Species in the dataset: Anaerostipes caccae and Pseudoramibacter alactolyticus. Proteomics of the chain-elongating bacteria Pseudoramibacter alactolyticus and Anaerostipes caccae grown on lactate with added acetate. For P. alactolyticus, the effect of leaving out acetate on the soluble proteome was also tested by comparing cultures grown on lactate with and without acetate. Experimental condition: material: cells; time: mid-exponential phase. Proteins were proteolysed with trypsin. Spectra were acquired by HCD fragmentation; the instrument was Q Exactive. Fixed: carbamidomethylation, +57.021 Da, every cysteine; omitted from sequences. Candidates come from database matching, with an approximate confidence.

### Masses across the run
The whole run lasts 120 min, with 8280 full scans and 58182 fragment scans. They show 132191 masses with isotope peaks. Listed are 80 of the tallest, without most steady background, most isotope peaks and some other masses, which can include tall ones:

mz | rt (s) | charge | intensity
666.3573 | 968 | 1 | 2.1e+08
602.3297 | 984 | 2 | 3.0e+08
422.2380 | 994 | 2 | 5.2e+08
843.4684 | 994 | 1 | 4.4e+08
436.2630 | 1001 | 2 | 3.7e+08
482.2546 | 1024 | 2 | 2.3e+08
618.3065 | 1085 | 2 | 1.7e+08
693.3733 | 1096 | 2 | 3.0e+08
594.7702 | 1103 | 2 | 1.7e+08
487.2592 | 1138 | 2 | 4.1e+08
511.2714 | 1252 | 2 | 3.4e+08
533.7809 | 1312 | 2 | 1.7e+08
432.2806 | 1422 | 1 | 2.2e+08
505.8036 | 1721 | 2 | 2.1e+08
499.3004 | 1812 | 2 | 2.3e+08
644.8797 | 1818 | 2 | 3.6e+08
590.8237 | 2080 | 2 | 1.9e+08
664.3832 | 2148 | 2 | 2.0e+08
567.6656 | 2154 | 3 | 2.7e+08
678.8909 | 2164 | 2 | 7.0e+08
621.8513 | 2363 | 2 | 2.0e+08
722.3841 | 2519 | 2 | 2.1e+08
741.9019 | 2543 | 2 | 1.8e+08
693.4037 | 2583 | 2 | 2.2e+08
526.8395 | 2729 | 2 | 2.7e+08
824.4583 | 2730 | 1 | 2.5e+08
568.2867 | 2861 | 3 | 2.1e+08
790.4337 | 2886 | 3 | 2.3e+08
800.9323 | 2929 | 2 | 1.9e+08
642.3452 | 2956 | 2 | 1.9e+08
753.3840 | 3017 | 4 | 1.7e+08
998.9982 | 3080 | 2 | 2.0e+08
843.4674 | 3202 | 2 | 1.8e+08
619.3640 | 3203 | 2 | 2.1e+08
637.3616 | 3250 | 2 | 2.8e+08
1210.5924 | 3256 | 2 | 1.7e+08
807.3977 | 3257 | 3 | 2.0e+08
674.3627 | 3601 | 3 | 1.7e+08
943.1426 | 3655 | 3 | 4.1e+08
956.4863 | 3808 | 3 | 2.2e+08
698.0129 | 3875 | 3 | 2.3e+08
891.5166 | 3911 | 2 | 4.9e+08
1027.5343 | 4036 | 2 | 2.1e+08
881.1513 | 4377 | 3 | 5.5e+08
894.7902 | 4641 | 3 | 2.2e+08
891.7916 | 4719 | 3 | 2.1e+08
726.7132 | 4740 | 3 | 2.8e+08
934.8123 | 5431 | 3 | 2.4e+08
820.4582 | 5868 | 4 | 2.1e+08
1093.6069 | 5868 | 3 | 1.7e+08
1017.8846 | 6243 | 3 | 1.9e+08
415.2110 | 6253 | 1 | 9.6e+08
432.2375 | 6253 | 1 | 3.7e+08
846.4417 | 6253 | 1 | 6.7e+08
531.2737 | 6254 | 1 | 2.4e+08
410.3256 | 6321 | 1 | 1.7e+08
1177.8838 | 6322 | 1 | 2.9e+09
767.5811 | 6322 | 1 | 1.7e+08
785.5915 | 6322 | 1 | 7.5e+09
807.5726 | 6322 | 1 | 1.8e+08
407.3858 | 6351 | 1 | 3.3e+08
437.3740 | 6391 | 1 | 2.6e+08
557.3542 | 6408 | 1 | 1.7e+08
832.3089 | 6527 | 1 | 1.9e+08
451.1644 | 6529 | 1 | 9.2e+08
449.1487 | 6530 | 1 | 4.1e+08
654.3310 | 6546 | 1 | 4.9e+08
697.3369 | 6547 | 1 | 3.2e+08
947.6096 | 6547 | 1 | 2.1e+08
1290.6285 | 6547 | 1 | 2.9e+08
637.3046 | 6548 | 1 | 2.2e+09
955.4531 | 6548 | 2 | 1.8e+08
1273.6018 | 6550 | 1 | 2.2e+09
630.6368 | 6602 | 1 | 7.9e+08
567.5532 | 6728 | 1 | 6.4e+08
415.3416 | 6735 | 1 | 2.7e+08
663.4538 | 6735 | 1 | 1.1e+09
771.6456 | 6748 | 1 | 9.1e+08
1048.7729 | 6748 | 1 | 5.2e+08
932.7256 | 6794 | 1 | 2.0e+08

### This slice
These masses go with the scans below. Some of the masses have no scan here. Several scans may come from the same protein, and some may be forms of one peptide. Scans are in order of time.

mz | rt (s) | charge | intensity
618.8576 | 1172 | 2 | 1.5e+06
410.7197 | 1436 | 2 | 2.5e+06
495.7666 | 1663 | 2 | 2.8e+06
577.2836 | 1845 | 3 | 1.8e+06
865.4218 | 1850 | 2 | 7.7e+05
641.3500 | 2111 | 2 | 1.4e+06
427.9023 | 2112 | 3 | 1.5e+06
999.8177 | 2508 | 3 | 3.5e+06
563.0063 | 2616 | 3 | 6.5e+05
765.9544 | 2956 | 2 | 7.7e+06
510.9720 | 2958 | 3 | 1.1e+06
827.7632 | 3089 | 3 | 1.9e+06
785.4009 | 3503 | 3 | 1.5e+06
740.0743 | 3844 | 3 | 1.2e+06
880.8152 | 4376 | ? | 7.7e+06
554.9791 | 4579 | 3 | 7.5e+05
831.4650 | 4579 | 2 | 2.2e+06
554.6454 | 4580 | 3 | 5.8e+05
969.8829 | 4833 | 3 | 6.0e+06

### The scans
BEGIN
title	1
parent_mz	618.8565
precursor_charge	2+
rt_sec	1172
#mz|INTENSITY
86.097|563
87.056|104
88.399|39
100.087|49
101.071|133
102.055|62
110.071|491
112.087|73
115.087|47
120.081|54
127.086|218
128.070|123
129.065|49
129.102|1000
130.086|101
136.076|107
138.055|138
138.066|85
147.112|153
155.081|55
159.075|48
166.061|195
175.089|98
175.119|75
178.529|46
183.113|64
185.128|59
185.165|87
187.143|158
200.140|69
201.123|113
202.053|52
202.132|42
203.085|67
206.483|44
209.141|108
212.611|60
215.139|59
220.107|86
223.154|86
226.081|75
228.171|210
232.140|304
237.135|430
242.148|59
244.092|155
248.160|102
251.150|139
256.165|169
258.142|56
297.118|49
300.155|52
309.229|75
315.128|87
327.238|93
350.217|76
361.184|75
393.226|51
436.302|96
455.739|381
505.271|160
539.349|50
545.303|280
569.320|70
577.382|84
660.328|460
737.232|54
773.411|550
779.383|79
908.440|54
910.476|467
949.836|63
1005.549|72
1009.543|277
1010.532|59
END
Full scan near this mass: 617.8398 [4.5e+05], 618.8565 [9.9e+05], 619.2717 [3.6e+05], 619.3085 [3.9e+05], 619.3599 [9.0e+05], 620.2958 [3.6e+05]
Annotated peaks: {"imm. L/I": 86.097, "imm. E": 102.055, "imm. H": 110.071, "imm. R-NH3": 112.087, "y1": 175.119, "int(AI)": 185.128, "int(VH-CO)": 209.141, "int(HL-CO)": 223.154, "b2": 228.171, "y2": 232.140, "int(VH)": 237.135, "int(HL)": 251.150, "int(LDA)": 300.155, "b3-H2O": 309.229, "b3": 327.238, "int(VHL)": 350.217, "y3": 361.184, "y8++": 455.739, "y9++": 505.271, "y5": 545.303, "y10++": 569.320, "b5": 577.382, "y6": 660.328, "y7": 773.411, "y8": 910.476, "y9": 1009.543}
Best hit: VKVHLDAIEGR
Est. probability: 0.99
From: Thioesterase family protein (HMP0721_1148, E6MGL5)

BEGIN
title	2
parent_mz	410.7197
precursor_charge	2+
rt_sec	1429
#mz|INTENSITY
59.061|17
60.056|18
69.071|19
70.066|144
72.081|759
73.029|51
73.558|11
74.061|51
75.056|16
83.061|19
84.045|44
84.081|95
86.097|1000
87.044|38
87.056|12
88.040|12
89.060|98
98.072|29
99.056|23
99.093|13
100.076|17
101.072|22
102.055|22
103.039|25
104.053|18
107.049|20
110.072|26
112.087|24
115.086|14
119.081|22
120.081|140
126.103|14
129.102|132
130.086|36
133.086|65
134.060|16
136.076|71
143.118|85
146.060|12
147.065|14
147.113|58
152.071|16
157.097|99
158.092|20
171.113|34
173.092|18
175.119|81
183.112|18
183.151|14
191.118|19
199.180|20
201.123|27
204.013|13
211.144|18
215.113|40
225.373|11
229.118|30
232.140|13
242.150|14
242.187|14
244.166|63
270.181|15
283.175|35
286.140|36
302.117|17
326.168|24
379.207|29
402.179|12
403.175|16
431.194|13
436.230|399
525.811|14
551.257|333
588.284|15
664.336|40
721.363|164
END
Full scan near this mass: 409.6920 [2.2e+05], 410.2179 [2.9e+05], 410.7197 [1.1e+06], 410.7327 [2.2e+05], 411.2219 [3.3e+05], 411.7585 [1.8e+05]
Annotated peaks: none
Best hit: unknown

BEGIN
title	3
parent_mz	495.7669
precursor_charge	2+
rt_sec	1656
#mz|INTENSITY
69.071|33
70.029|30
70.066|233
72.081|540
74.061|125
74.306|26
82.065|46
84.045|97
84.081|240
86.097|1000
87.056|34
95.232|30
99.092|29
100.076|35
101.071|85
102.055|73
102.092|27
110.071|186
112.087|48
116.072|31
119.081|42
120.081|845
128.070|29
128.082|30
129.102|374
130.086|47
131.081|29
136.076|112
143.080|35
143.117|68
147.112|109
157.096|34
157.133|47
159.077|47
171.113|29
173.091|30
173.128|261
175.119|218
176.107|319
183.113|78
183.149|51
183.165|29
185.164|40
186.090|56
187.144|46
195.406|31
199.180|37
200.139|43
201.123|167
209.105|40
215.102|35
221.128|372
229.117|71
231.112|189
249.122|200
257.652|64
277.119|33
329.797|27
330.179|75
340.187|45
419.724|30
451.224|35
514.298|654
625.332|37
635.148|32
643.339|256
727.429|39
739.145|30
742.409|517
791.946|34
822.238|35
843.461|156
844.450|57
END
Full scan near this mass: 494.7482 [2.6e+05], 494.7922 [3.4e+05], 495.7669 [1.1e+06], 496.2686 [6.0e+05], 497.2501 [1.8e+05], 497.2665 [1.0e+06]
Annotated peaks: {"imm. P": 70.066, "imm. V": 72.081, "imm. T": 74.061, "imm. E-H2O": 84.045, "imm. L/I": 86.097, "imm. E": 102.055, "imm. R-NH3": 112.087, "imm. F": 120.081, "int(TV-CO)": 173.128, "y1": 175.119, "int(TV-H2O)": 183.113, "int(TV)": 201.123, "a2": 221.128, "int(VE)": 229.117, "b2-H2O": 231.112, "b2": 249.122, "y4++": 257.652, "b3-H2O": 330.179, "int(EPL)": 340.187, "y4": 514.298, "y5-H2O": 625.332, "y5": 643.339, "y6": 742.409, "y7": 843.461}
Best hit: FTVEPLER
Est. probability: 0.95
From: DNA-directed RNA polymerase subunit alpha (rpoA, E6MHJ7)

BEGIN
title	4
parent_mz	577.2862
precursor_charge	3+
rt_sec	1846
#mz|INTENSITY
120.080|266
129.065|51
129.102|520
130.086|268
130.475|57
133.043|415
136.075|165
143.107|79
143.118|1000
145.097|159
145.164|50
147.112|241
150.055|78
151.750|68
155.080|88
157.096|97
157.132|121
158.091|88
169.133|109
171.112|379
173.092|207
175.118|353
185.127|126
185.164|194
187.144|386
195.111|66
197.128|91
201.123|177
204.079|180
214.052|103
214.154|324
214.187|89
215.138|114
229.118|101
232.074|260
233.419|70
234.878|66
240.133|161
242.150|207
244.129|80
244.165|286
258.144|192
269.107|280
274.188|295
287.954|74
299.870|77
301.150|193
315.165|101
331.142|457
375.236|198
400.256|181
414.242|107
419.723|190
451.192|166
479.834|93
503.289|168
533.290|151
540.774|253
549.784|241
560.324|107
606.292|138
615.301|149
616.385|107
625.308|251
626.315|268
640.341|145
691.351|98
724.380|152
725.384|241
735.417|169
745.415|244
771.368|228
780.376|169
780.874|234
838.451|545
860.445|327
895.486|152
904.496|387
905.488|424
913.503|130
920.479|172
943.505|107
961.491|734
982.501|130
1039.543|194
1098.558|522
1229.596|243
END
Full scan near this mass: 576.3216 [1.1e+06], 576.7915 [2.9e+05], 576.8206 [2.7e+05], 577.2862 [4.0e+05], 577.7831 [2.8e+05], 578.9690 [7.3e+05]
Annotated peaks: {"imm. C(cam)": 133.043, "a2": 143.118, "y1-NH3": 158.091, "b2": 171.112, "y1": 175.118, "y2": 274.188, "b3": 331.142, "y3": 375.236, "y4": 503.289, "y9-H2O++": 540.774, "y9++": 549.784, "y10-H2O++": 606.292, "y10++": 615.301, "y5": 616.385, "y12-H2O++": 691.351, "y6": 745.415, "y13-H2O++": 771.368, "y13++": 780.376, "y13++ 13C": 780.874, "y7": 860.445, "y8": 961.491, "y9": 1098.558, "y10": 1229.596}
Best hit: GLCAVMHTDELQTVR
Est. probability: 0.99
From: DNA-directed RNA polymerase subunit alpha (rpoA, E6MHJ7)

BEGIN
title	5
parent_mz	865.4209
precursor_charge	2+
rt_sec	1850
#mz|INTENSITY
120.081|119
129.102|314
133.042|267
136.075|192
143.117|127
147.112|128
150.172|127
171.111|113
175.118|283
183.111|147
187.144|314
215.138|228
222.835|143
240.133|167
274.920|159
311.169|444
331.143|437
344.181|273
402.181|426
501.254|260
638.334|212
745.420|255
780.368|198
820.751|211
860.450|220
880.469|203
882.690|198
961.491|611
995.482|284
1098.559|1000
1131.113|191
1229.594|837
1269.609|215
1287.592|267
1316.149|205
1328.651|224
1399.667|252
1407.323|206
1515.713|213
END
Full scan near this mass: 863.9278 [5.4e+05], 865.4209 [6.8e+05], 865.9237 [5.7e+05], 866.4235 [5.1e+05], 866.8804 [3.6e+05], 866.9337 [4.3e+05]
Same neutral mass as scan 4, at another charge and at about the same time. Recurring here: that scan's b3, y1, y6, y7, y8, y9, y10 and y13++.
Annotated peaks: {"imm. C(cam)": 133.042, "a2": 143.117, "b2": 171.111, "y1": 175.118, "b3": 331.143, "b4": 402.181, "b5": 501.254, "y6": 745.420, "y13++": 780.368, "y7": 860.450, "y8": 961.491, "y9": 1098.559, "y10": 1229.594, "y11": 1328.651}
Best hit: GLCAVMHTDELQTVR
Est. probability: 0.99
From: DNA-directed RNA polymerase subunit alpha (rpoA, E6MHJ7)

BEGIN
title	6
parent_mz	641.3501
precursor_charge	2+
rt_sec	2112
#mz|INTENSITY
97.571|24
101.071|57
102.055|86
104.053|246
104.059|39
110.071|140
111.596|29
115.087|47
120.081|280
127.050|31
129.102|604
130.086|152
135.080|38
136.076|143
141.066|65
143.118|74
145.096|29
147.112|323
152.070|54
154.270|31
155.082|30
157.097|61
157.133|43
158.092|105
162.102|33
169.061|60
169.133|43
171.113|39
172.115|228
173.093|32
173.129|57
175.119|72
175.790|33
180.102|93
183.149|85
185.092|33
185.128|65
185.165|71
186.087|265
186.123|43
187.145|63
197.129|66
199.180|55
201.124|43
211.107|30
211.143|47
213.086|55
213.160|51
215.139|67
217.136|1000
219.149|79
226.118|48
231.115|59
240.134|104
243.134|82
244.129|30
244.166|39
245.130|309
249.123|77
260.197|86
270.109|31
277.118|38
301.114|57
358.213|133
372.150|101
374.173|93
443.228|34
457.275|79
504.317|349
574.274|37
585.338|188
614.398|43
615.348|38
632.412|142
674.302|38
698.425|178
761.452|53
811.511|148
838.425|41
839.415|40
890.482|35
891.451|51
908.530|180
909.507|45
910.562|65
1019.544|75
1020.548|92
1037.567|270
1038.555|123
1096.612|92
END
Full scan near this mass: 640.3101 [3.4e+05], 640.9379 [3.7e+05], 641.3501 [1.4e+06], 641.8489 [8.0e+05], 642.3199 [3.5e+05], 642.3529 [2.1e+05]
Annotated peaks: {"imm. E": 102.055, "imm. M": 104.053, "imm. F": 120.081, "y1-H2O": 129.102, "y1-NH3": 130.086, "y1": 147.112, "a2": 217.136, "b2": 245.130, "y2": 260.197, "int(PFI)": 358.213, "b3": 374.173, "y4": 504.317, "y5": 632.412, "y6": 761.452, "y7": 908.530, "y8-H2O": 1019.544, "y8-NH3": 1020.548, "y8": 1037.567}
Best hit: MIEFEKPFIK
Est. probability: 0.99
From: DNA-directed RNA polymerase subunit alpha (rpoA, E6MHJ7)

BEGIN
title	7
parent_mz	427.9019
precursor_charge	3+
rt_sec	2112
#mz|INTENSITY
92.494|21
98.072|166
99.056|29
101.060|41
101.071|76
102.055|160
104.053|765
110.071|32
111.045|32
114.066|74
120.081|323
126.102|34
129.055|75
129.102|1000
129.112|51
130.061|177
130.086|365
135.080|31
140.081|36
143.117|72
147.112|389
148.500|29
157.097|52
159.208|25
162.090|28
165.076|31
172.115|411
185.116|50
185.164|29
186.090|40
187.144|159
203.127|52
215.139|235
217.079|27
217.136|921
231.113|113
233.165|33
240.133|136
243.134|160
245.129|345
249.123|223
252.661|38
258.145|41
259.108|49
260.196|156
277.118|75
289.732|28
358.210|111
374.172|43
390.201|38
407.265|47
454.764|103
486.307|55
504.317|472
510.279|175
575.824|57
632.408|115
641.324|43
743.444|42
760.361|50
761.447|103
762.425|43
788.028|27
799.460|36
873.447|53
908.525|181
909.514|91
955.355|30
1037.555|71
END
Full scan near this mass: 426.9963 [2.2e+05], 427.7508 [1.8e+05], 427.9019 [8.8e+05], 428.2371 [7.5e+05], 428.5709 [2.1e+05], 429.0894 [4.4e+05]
Same neutral mass as scan 6, in a different charge state and at about the same time. Shared peaks include scan 6's b3, y1, y2, y4, y5, y6, y7 and y8.
Annotated peaks: {"imm. E": 102.055, "imm. M": 104.053, "imm. F": 120.081, "y1-H2O": 129.102, "y1-NH3": 130.086, "y1": 147.112, "int(IE-CO)": 215.139, "a2": 217.136, "int(EK-H2O)": 240.133, "int(IE)": 243.134, "b2": 245.129, "int(EF-CO)": 249.123, "y4++": 252.661, "int(EK)": 258.145, "int(EF-H2O)": 259.108, "y2": 260.196, "int(EF)": 277.118, "int(PFI)": 358.210, "b3": 374.172, "int(IEF)": 390.201, "y3": 407.265, "y7++": 454.764, "y4-H2O": 486.307, "y4": 504.317, "y8-H2O++": 510.279, "y9++": 575.824, "y5": 632.408, "y6-H2O": 743.444, "b6-H2O": 760.361, "y6": 761.447, "y7": 908.525, "y8": 1037.555}
Best hit: MIEFEKPFIK
Est. probability: 0.99
From: DNA-directed RNA polymerase subunit alpha (rpoA, E6MHJ7)

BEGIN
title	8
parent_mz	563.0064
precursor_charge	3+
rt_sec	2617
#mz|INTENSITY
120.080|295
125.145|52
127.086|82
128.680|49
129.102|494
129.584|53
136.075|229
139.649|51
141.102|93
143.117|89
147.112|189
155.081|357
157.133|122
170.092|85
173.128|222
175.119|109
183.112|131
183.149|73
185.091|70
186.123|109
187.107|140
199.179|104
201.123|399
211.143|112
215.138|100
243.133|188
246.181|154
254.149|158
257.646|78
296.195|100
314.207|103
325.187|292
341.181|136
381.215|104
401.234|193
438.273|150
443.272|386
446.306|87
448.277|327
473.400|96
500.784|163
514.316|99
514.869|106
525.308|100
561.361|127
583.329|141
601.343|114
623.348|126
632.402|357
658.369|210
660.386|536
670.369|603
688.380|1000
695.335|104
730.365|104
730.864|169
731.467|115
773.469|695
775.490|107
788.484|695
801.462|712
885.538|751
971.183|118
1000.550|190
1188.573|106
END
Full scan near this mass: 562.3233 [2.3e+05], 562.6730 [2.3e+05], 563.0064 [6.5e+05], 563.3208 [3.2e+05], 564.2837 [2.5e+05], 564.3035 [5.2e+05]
Annotated peaks: {"b2-NH3++": 127.086, "y1-H2O": 129.102, "y1": 147.112, "int(PG)": 155.081, "int(LP-CO)": 183.149, "b3++": 201.123, "int(LP)": 211.143, "int(IT)": 215.138, "y2": 246.181, "int(PGV)": 254.149, "int(PGVA)": 325.187, "b3": 401.234, "int(PGVAI)": 438.273, "y9++": 443.272, "y4": 448.277, "b4": 514.316, "y5": 561.361, "b5-H2O": 583.329, "b5": 601.343, "y6": 632.402, "a6": 660.386, "b6-H2O": 670.369, "b6": 688.380, "y7": 731.467, "a7": 773.469, "y8": 788.484, "b7": 801.462, "y9": 885.538}
Best hit: RIMLSSLPGVAITTVK via the M+1 peak
Est. probability: 0.99
From: DNA-directed RNA polymerase subunit alpha (rpoA, E6MHJ7)

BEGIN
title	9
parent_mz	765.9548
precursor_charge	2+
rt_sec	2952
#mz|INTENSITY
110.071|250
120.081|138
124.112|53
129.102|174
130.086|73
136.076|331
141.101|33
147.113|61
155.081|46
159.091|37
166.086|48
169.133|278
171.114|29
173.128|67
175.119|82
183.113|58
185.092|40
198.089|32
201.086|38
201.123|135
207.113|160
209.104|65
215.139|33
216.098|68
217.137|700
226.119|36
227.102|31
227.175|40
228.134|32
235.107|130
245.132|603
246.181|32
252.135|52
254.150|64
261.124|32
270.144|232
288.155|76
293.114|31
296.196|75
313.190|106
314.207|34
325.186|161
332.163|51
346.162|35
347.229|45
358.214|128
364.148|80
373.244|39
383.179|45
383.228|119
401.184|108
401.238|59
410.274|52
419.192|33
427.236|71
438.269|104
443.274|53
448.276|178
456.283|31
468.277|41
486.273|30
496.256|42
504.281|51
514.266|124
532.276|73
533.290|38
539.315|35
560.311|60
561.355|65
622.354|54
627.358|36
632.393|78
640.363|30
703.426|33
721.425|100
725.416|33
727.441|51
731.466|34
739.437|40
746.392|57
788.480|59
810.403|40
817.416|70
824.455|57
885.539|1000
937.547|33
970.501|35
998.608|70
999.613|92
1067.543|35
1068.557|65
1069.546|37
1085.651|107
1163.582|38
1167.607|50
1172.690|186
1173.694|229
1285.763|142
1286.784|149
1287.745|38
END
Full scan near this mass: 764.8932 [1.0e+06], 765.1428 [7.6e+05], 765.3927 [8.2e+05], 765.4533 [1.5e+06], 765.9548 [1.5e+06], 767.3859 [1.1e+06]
Annotated peaks: {"y1-H2O": 129.102, "y1-NH3": 130.086, "y1": 147.113, "int(PG)": 155.081, "int(VA)": 171.114, "int(LS-CO)": 173.128, "int(LS-H2O)": 183.113, "int(LS)": 201.123, "int(IT)": 215.139, "a2": 217.137, "int(GVA)": 228.134, "b2": 245.132, "y2": 246.181, "int(PGV)": 254.150, "int(LSS-H2O)": 270.144, "int(LSS)": 288.155, "int(PGVA)": 325.186, "int(MLS)": 332.163, "y3": 347.229, "b3": 358.214, "int(LSSL)": 401.238, "int(MLSS)": 419.192, "b4-H2O": 427.236, "int(PGVAI)": 438.269, "y9++": 443.274, "y4": 448.276, "a5": 504.281, "b5-H2O": 514.266, "b5": 532.276, "int(PGVAIT)": 539.315, "y5": 561.355, "b6-H2O": 627.358, "y6": 632.393, "y7": 731.466, "y8": 788.480, "y9": 885.539, "y10": 998.608, "y10 13C": 999.613, "y11": 1085.651, "y12": 1172.690, "y12 13C": 1173.694, "y13": 1285.763}
Best hit: IMLSSLPGVAITTVK via the M+1 peak
Est. probability: 0.99
From: DNA-directed RNA polymerase subunit alpha (rpoA, E6MHJ7)

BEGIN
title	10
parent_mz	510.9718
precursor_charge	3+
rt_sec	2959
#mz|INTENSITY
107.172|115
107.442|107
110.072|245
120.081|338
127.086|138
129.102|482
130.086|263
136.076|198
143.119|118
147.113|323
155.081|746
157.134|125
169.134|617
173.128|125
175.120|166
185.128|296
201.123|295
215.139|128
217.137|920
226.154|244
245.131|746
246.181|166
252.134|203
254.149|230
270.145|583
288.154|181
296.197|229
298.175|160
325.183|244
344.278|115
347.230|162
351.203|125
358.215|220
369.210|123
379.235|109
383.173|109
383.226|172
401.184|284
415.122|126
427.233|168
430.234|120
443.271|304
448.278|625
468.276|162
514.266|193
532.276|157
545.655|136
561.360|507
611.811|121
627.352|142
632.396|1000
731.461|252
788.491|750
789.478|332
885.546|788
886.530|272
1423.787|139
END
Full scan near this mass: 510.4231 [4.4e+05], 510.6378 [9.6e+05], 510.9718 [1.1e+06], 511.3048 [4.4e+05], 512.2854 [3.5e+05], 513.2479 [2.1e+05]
Annotated peaks: {"int(PG-CO)": 127.086, "y1-H2O": 129.102, "y1-NH3": 130.086, "y1": 147.113, "int(PG)": 155.081, "int(AI-CO)": 157.134, "int(LS-CO)": 173.128, "int(AI)": 185.128, "int(LS)": 201.123, "int(IT)": 215.139, "a2": 217.137, "b2": 245.131, "y2": 246.181, "int(PGV)": 254.149, "int(LSS-H2O)": 270.145, "int(LSS)": 288.154, "int(SLP)": 298.175, "y3": 347.230, "b3": 358.215, "b4-H2O": 427.233, "y9++": 443.271, "y4": 448.278, "b5-H2O": 514.266, "b5": 532.276, "y5": 561.360, "b6-H2O": 627.352, "y6": 632.396, "y7": 731.461, "y8": 788.491, "y9": 885.546}
Best hit: IMLSSLPGVAITTVK via the M+1 peak
Est. probability: 0.99
From: DNA-directed RNA polymerase subunit alpha (rpoA, E6MHJ7)

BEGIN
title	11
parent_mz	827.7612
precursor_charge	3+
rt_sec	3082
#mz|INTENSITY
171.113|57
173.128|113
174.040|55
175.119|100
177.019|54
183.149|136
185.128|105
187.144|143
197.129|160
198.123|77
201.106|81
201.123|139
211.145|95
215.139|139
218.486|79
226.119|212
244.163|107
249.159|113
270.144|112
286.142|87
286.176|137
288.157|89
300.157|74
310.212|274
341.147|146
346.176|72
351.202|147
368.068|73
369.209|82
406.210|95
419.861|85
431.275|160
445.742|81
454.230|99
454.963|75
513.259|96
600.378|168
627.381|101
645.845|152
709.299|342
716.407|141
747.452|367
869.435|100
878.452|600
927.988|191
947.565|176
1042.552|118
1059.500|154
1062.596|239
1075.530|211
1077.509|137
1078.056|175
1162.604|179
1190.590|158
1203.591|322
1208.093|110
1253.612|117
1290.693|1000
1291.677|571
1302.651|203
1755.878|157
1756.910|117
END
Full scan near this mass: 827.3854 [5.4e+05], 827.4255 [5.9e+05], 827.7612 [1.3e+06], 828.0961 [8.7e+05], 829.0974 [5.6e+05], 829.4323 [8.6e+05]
Annotated peaks: {"b2-NH3": 226.119, "b3": 406.210, "y5": 600.378, "y11++": 645.845, "b6": 709.299, "y6": 747.452, "y8": 947.565, "b10-H2O": 1059.500, "y9": 1062.596, "b10": 1077.509, "b11": 1190.590, "y11": 1290.693}
Best hit: NKYDGMPIGTLPMDSIFSPIRK via the M+1 peak
Est. probability: 0.90
From: DNA-directed RNA polymerase subunit alpha (rpoA, E6MHJ7)

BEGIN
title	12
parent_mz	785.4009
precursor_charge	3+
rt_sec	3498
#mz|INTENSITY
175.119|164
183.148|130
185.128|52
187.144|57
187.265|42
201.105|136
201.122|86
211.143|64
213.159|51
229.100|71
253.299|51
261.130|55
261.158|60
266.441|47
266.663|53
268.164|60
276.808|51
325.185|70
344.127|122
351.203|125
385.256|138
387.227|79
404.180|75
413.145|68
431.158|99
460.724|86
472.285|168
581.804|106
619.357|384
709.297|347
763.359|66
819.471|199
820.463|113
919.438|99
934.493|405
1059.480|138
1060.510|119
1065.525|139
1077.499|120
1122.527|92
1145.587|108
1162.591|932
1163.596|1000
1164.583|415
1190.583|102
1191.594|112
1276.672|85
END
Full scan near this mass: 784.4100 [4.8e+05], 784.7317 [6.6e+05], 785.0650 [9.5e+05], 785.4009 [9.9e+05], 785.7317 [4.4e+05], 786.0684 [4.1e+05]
Annotated peaks: {"y1": 175.119, "int(PI-CO)": 183.148, "int(MP-CO)": 201.105, "int(SI)": 201.122, "int(PI)": 211.143, "int(MP)": 229.100, "int(IF)": 261.158, "int(PIG)": 268.164, "int(PMD)": 344.127, "y3": 385.256, "int(PMDS)": 431.158, "y4": 472.285, "y10++": 581.804, "y5": 619.357, "b6": 709.297, "y7": 819.471, "b8": 919.438, "y8": 934.493, "b10-H2O": 1059.480, "y9": 1065.525, "b10": 1077.499, "y10": 1162.591, "y10 13C": 1163.596, "b11": 1190.583, "b11 13C": 1191.594}
Best hit: NKYDGMPIGTLPMDSIFSPIR via the M+2 peak
Est. probability: 0.99
From: DNA-directed RNA polymerase subunit alpha (rpoA, E6MHJ7)

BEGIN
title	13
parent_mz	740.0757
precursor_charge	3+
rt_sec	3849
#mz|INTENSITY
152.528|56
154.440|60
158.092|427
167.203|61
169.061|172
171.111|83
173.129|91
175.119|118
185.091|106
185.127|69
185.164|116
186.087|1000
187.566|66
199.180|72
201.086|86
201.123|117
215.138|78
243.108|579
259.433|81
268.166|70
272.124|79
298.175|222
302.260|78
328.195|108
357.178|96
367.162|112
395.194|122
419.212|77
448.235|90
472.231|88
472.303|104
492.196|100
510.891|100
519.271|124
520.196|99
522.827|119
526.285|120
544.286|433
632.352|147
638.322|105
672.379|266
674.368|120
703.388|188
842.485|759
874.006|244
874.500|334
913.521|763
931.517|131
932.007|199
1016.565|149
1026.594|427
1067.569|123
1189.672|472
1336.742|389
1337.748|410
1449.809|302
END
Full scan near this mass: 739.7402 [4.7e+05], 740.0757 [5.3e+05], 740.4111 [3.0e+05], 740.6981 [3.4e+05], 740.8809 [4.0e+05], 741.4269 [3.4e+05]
Annotated peaks: {"a2": 158.092, "b2-NH3": 169.061, "int(GI)": 171.111, "int(SI-CO)": 173.129, "y1": 175.119, "int(PS)": 185.091, "int(IA)": 185.127, "b2": 186.087, "int(SI)": 201.123, "b3": 243.108, "int(PSI)": 298.175, "int(AGID)": 357.178, "y5": 544.286, "y6": 672.379, "y8": 842.485, "y16++": 874.006, "y16++ 13C": 874.500, "y9": 913.521, "y17++": 931.517, "y19++": 1016.565, "y10": 1026.594, "y11": 1189.672, "y12": 1336.742, "y12 13C": 1337.748, "y13": 1449.809}
Best hit: NAGIDPSILFYIAGIKPNASR via the M+1 peak
Est. probability: 0.99
From: CRISPR-associated protein, Csd1 family (csd1, E6MI47)

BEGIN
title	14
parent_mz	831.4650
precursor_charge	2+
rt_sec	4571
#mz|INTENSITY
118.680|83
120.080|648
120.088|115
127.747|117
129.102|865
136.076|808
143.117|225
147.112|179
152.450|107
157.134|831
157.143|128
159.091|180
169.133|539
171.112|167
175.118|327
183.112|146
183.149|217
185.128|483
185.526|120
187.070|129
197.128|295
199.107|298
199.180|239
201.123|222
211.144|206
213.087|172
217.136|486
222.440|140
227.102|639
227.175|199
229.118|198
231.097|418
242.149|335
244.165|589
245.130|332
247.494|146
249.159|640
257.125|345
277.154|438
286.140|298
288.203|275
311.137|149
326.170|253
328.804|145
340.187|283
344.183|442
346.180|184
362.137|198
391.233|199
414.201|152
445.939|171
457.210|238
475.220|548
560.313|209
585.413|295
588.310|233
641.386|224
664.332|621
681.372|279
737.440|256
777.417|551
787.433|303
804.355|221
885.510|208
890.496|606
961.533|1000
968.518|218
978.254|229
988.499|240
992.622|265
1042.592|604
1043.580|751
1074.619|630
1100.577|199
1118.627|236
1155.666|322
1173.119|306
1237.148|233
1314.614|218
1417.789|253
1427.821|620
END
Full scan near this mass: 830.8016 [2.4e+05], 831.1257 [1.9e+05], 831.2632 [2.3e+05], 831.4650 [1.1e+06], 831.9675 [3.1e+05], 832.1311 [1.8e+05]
Annotated peaks: {"imm. F": 120.080, "y1-H2O": 129.102, "y1": 147.112, "a2": 217.136, "y2": 244.165, "b2": 245.130, "int(TEI-H2O)": 326.170, "int(TEI)": 344.183, "b3": 346.180, "int(MTE)": 362.137, "y3": 391.233, "b4-H2O": 457.210, "b4": 475.220, "a5": 560.313, "b5": 588.310, "y6": 664.332, "y7": 777.417, "b8": 885.510, "y8": 890.496, "y9": 961.533, "y10": 1074.619, "y13": 1417.789}
Best hit: LMTEIIALISGEFPK
Est. probability: 0.99
From: CRISPR-associated protein, Csd1 family (csd1, E6MI47)

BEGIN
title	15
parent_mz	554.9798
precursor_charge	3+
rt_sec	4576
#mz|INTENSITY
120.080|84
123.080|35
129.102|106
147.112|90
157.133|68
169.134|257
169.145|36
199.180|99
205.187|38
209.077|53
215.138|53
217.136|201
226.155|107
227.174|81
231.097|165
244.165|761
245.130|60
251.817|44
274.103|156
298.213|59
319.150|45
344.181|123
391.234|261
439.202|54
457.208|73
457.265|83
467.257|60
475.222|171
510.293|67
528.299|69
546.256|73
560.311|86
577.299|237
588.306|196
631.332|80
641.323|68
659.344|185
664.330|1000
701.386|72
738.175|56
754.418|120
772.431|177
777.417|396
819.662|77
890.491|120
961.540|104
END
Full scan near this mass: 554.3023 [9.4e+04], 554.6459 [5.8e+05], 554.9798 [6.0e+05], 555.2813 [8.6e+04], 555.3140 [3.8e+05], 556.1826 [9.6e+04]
Annotated peaks: {"imm. F": 120.080, "y1-H2O": 129.102, "y1": 147.112, "int(II-CO)": 199.180, "a2": 217.136, "y2-H2O": 226.155, "int(II)": 227.174, "int(TE)": 231.097, "y2": 244.165, "b2": 245.130, "int(SGE)": 274.103, "int(IIA)": 298.213, "int(TEI)": 344.181, "y3": 391.234, "b4-H2O": 457.208, "int(TEII)": 457.265, "b4": 475.222, "a5": 560.311, "y5": 577.299, "b5": 588.306, "y6": 664.330, "b6": 701.386, "b7-H2O": 754.418, "b7": 772.431, "y7": 777.417, "y8": 890.491, "y9": 961.540}
Best hit: LMTEIIALISGEFPK via the M+1 peak
Est. probability: 0.99
From: CRISPR-associated protein, Csd1 family (csd1, E6MI47)

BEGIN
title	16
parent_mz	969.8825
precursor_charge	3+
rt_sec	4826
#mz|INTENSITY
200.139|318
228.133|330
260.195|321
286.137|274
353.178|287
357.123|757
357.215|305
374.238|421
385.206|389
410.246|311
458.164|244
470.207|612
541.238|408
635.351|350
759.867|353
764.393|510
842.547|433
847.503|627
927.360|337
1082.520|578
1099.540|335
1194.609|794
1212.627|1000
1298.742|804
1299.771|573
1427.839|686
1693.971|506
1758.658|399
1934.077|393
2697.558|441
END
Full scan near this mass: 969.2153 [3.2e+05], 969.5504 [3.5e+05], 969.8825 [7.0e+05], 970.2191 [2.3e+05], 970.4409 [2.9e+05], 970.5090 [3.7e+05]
Annotated peaks: {"int(LN-CO)": 200.139, "int(LN)": 228.133, "y2": 260.195, "b3": 286.137, "y3-NH3": 357.215, "y3": 374.238, "b4": 385.206, "b6": 635.351, "b7": 764.393, "y7": 842.547, "y15++": 847.503, "b10": 1099.540, "b11-H2O": 1194.609, "b11": 1212.627, "y11": 1298.742}
Best hit: IDGVLHEFSTIPGIKEDVIEILLNLK via the M+2 peak
Est. probability: 0.90
From: DNA-directed RNA polymerase subunit alpha (rpoA, E6MHJ7)

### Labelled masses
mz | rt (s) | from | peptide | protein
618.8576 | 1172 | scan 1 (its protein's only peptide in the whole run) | VKVHLDAIEGR | Thioesterase family protein (E6MGL5) (rests on one peptide)
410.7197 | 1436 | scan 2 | unknown | -
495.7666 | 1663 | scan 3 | FTVEPLER | rpoA
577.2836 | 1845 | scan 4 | GLCAVMHTDELQTVR | rpoA
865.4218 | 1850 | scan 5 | GLCAVMHTDELQTVR | rpoA
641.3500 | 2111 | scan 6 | MIEFEKPFIK | rpoA
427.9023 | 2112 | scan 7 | MIEFEKPFIK | rpoA
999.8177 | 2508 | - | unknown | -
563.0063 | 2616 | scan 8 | RIMLSSLPGVAITTVK via the M+1 peak | rpoA
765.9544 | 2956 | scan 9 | IMLSSLPGVAITTVK via the M+1 peak | rpoA
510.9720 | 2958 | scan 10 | IMLSSLPGVAITTVK via the M+1 peak | rpoA
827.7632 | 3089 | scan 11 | NKYDGMPIGTLPMDSIFSPIRK via the M+1 peak | rpoA
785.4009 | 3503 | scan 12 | NKYDGMPIGTLPMDSIFSPIR via the M+2 peak | rpoA
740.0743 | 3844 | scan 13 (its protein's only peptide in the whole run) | NAGIDPSILFYIAGIKPNASR via the M+1 peak | csd1 (rests on one peptide)
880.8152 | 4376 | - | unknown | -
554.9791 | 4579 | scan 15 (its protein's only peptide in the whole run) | LMTEIIALISGEFPK via the M+1 peak | csd1 (rests on one peptide)
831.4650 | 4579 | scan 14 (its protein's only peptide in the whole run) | LMTEIIALISGEFPK | csd1 (rests on one peptide)
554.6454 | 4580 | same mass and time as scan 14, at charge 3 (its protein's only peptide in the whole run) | LMTEIIALISGEFPK | csd1 (rests on one peptide)
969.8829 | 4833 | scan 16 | IDGVLHEFSTIPGIKEDVIEILLNLK via the M+2 peak | rpoA

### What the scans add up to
- Scans 3, 4, 5, 6, 7, 8, 9, 10, 11, 12 and 16: 8 peptides of DNA-directed RNA polymerase subunit alpha (rpoA, E6MHJ7). These scans cover residues 1-10, 23-30, 42-98 and 154-175 of its 318 residues.
- Scans 13, 14 and 15: 2 peptides of CRISPR-associated protein, Csd1 family (csd1, E6MI47). These scans cover residues 345-365 and 560-574 of its 600 residues.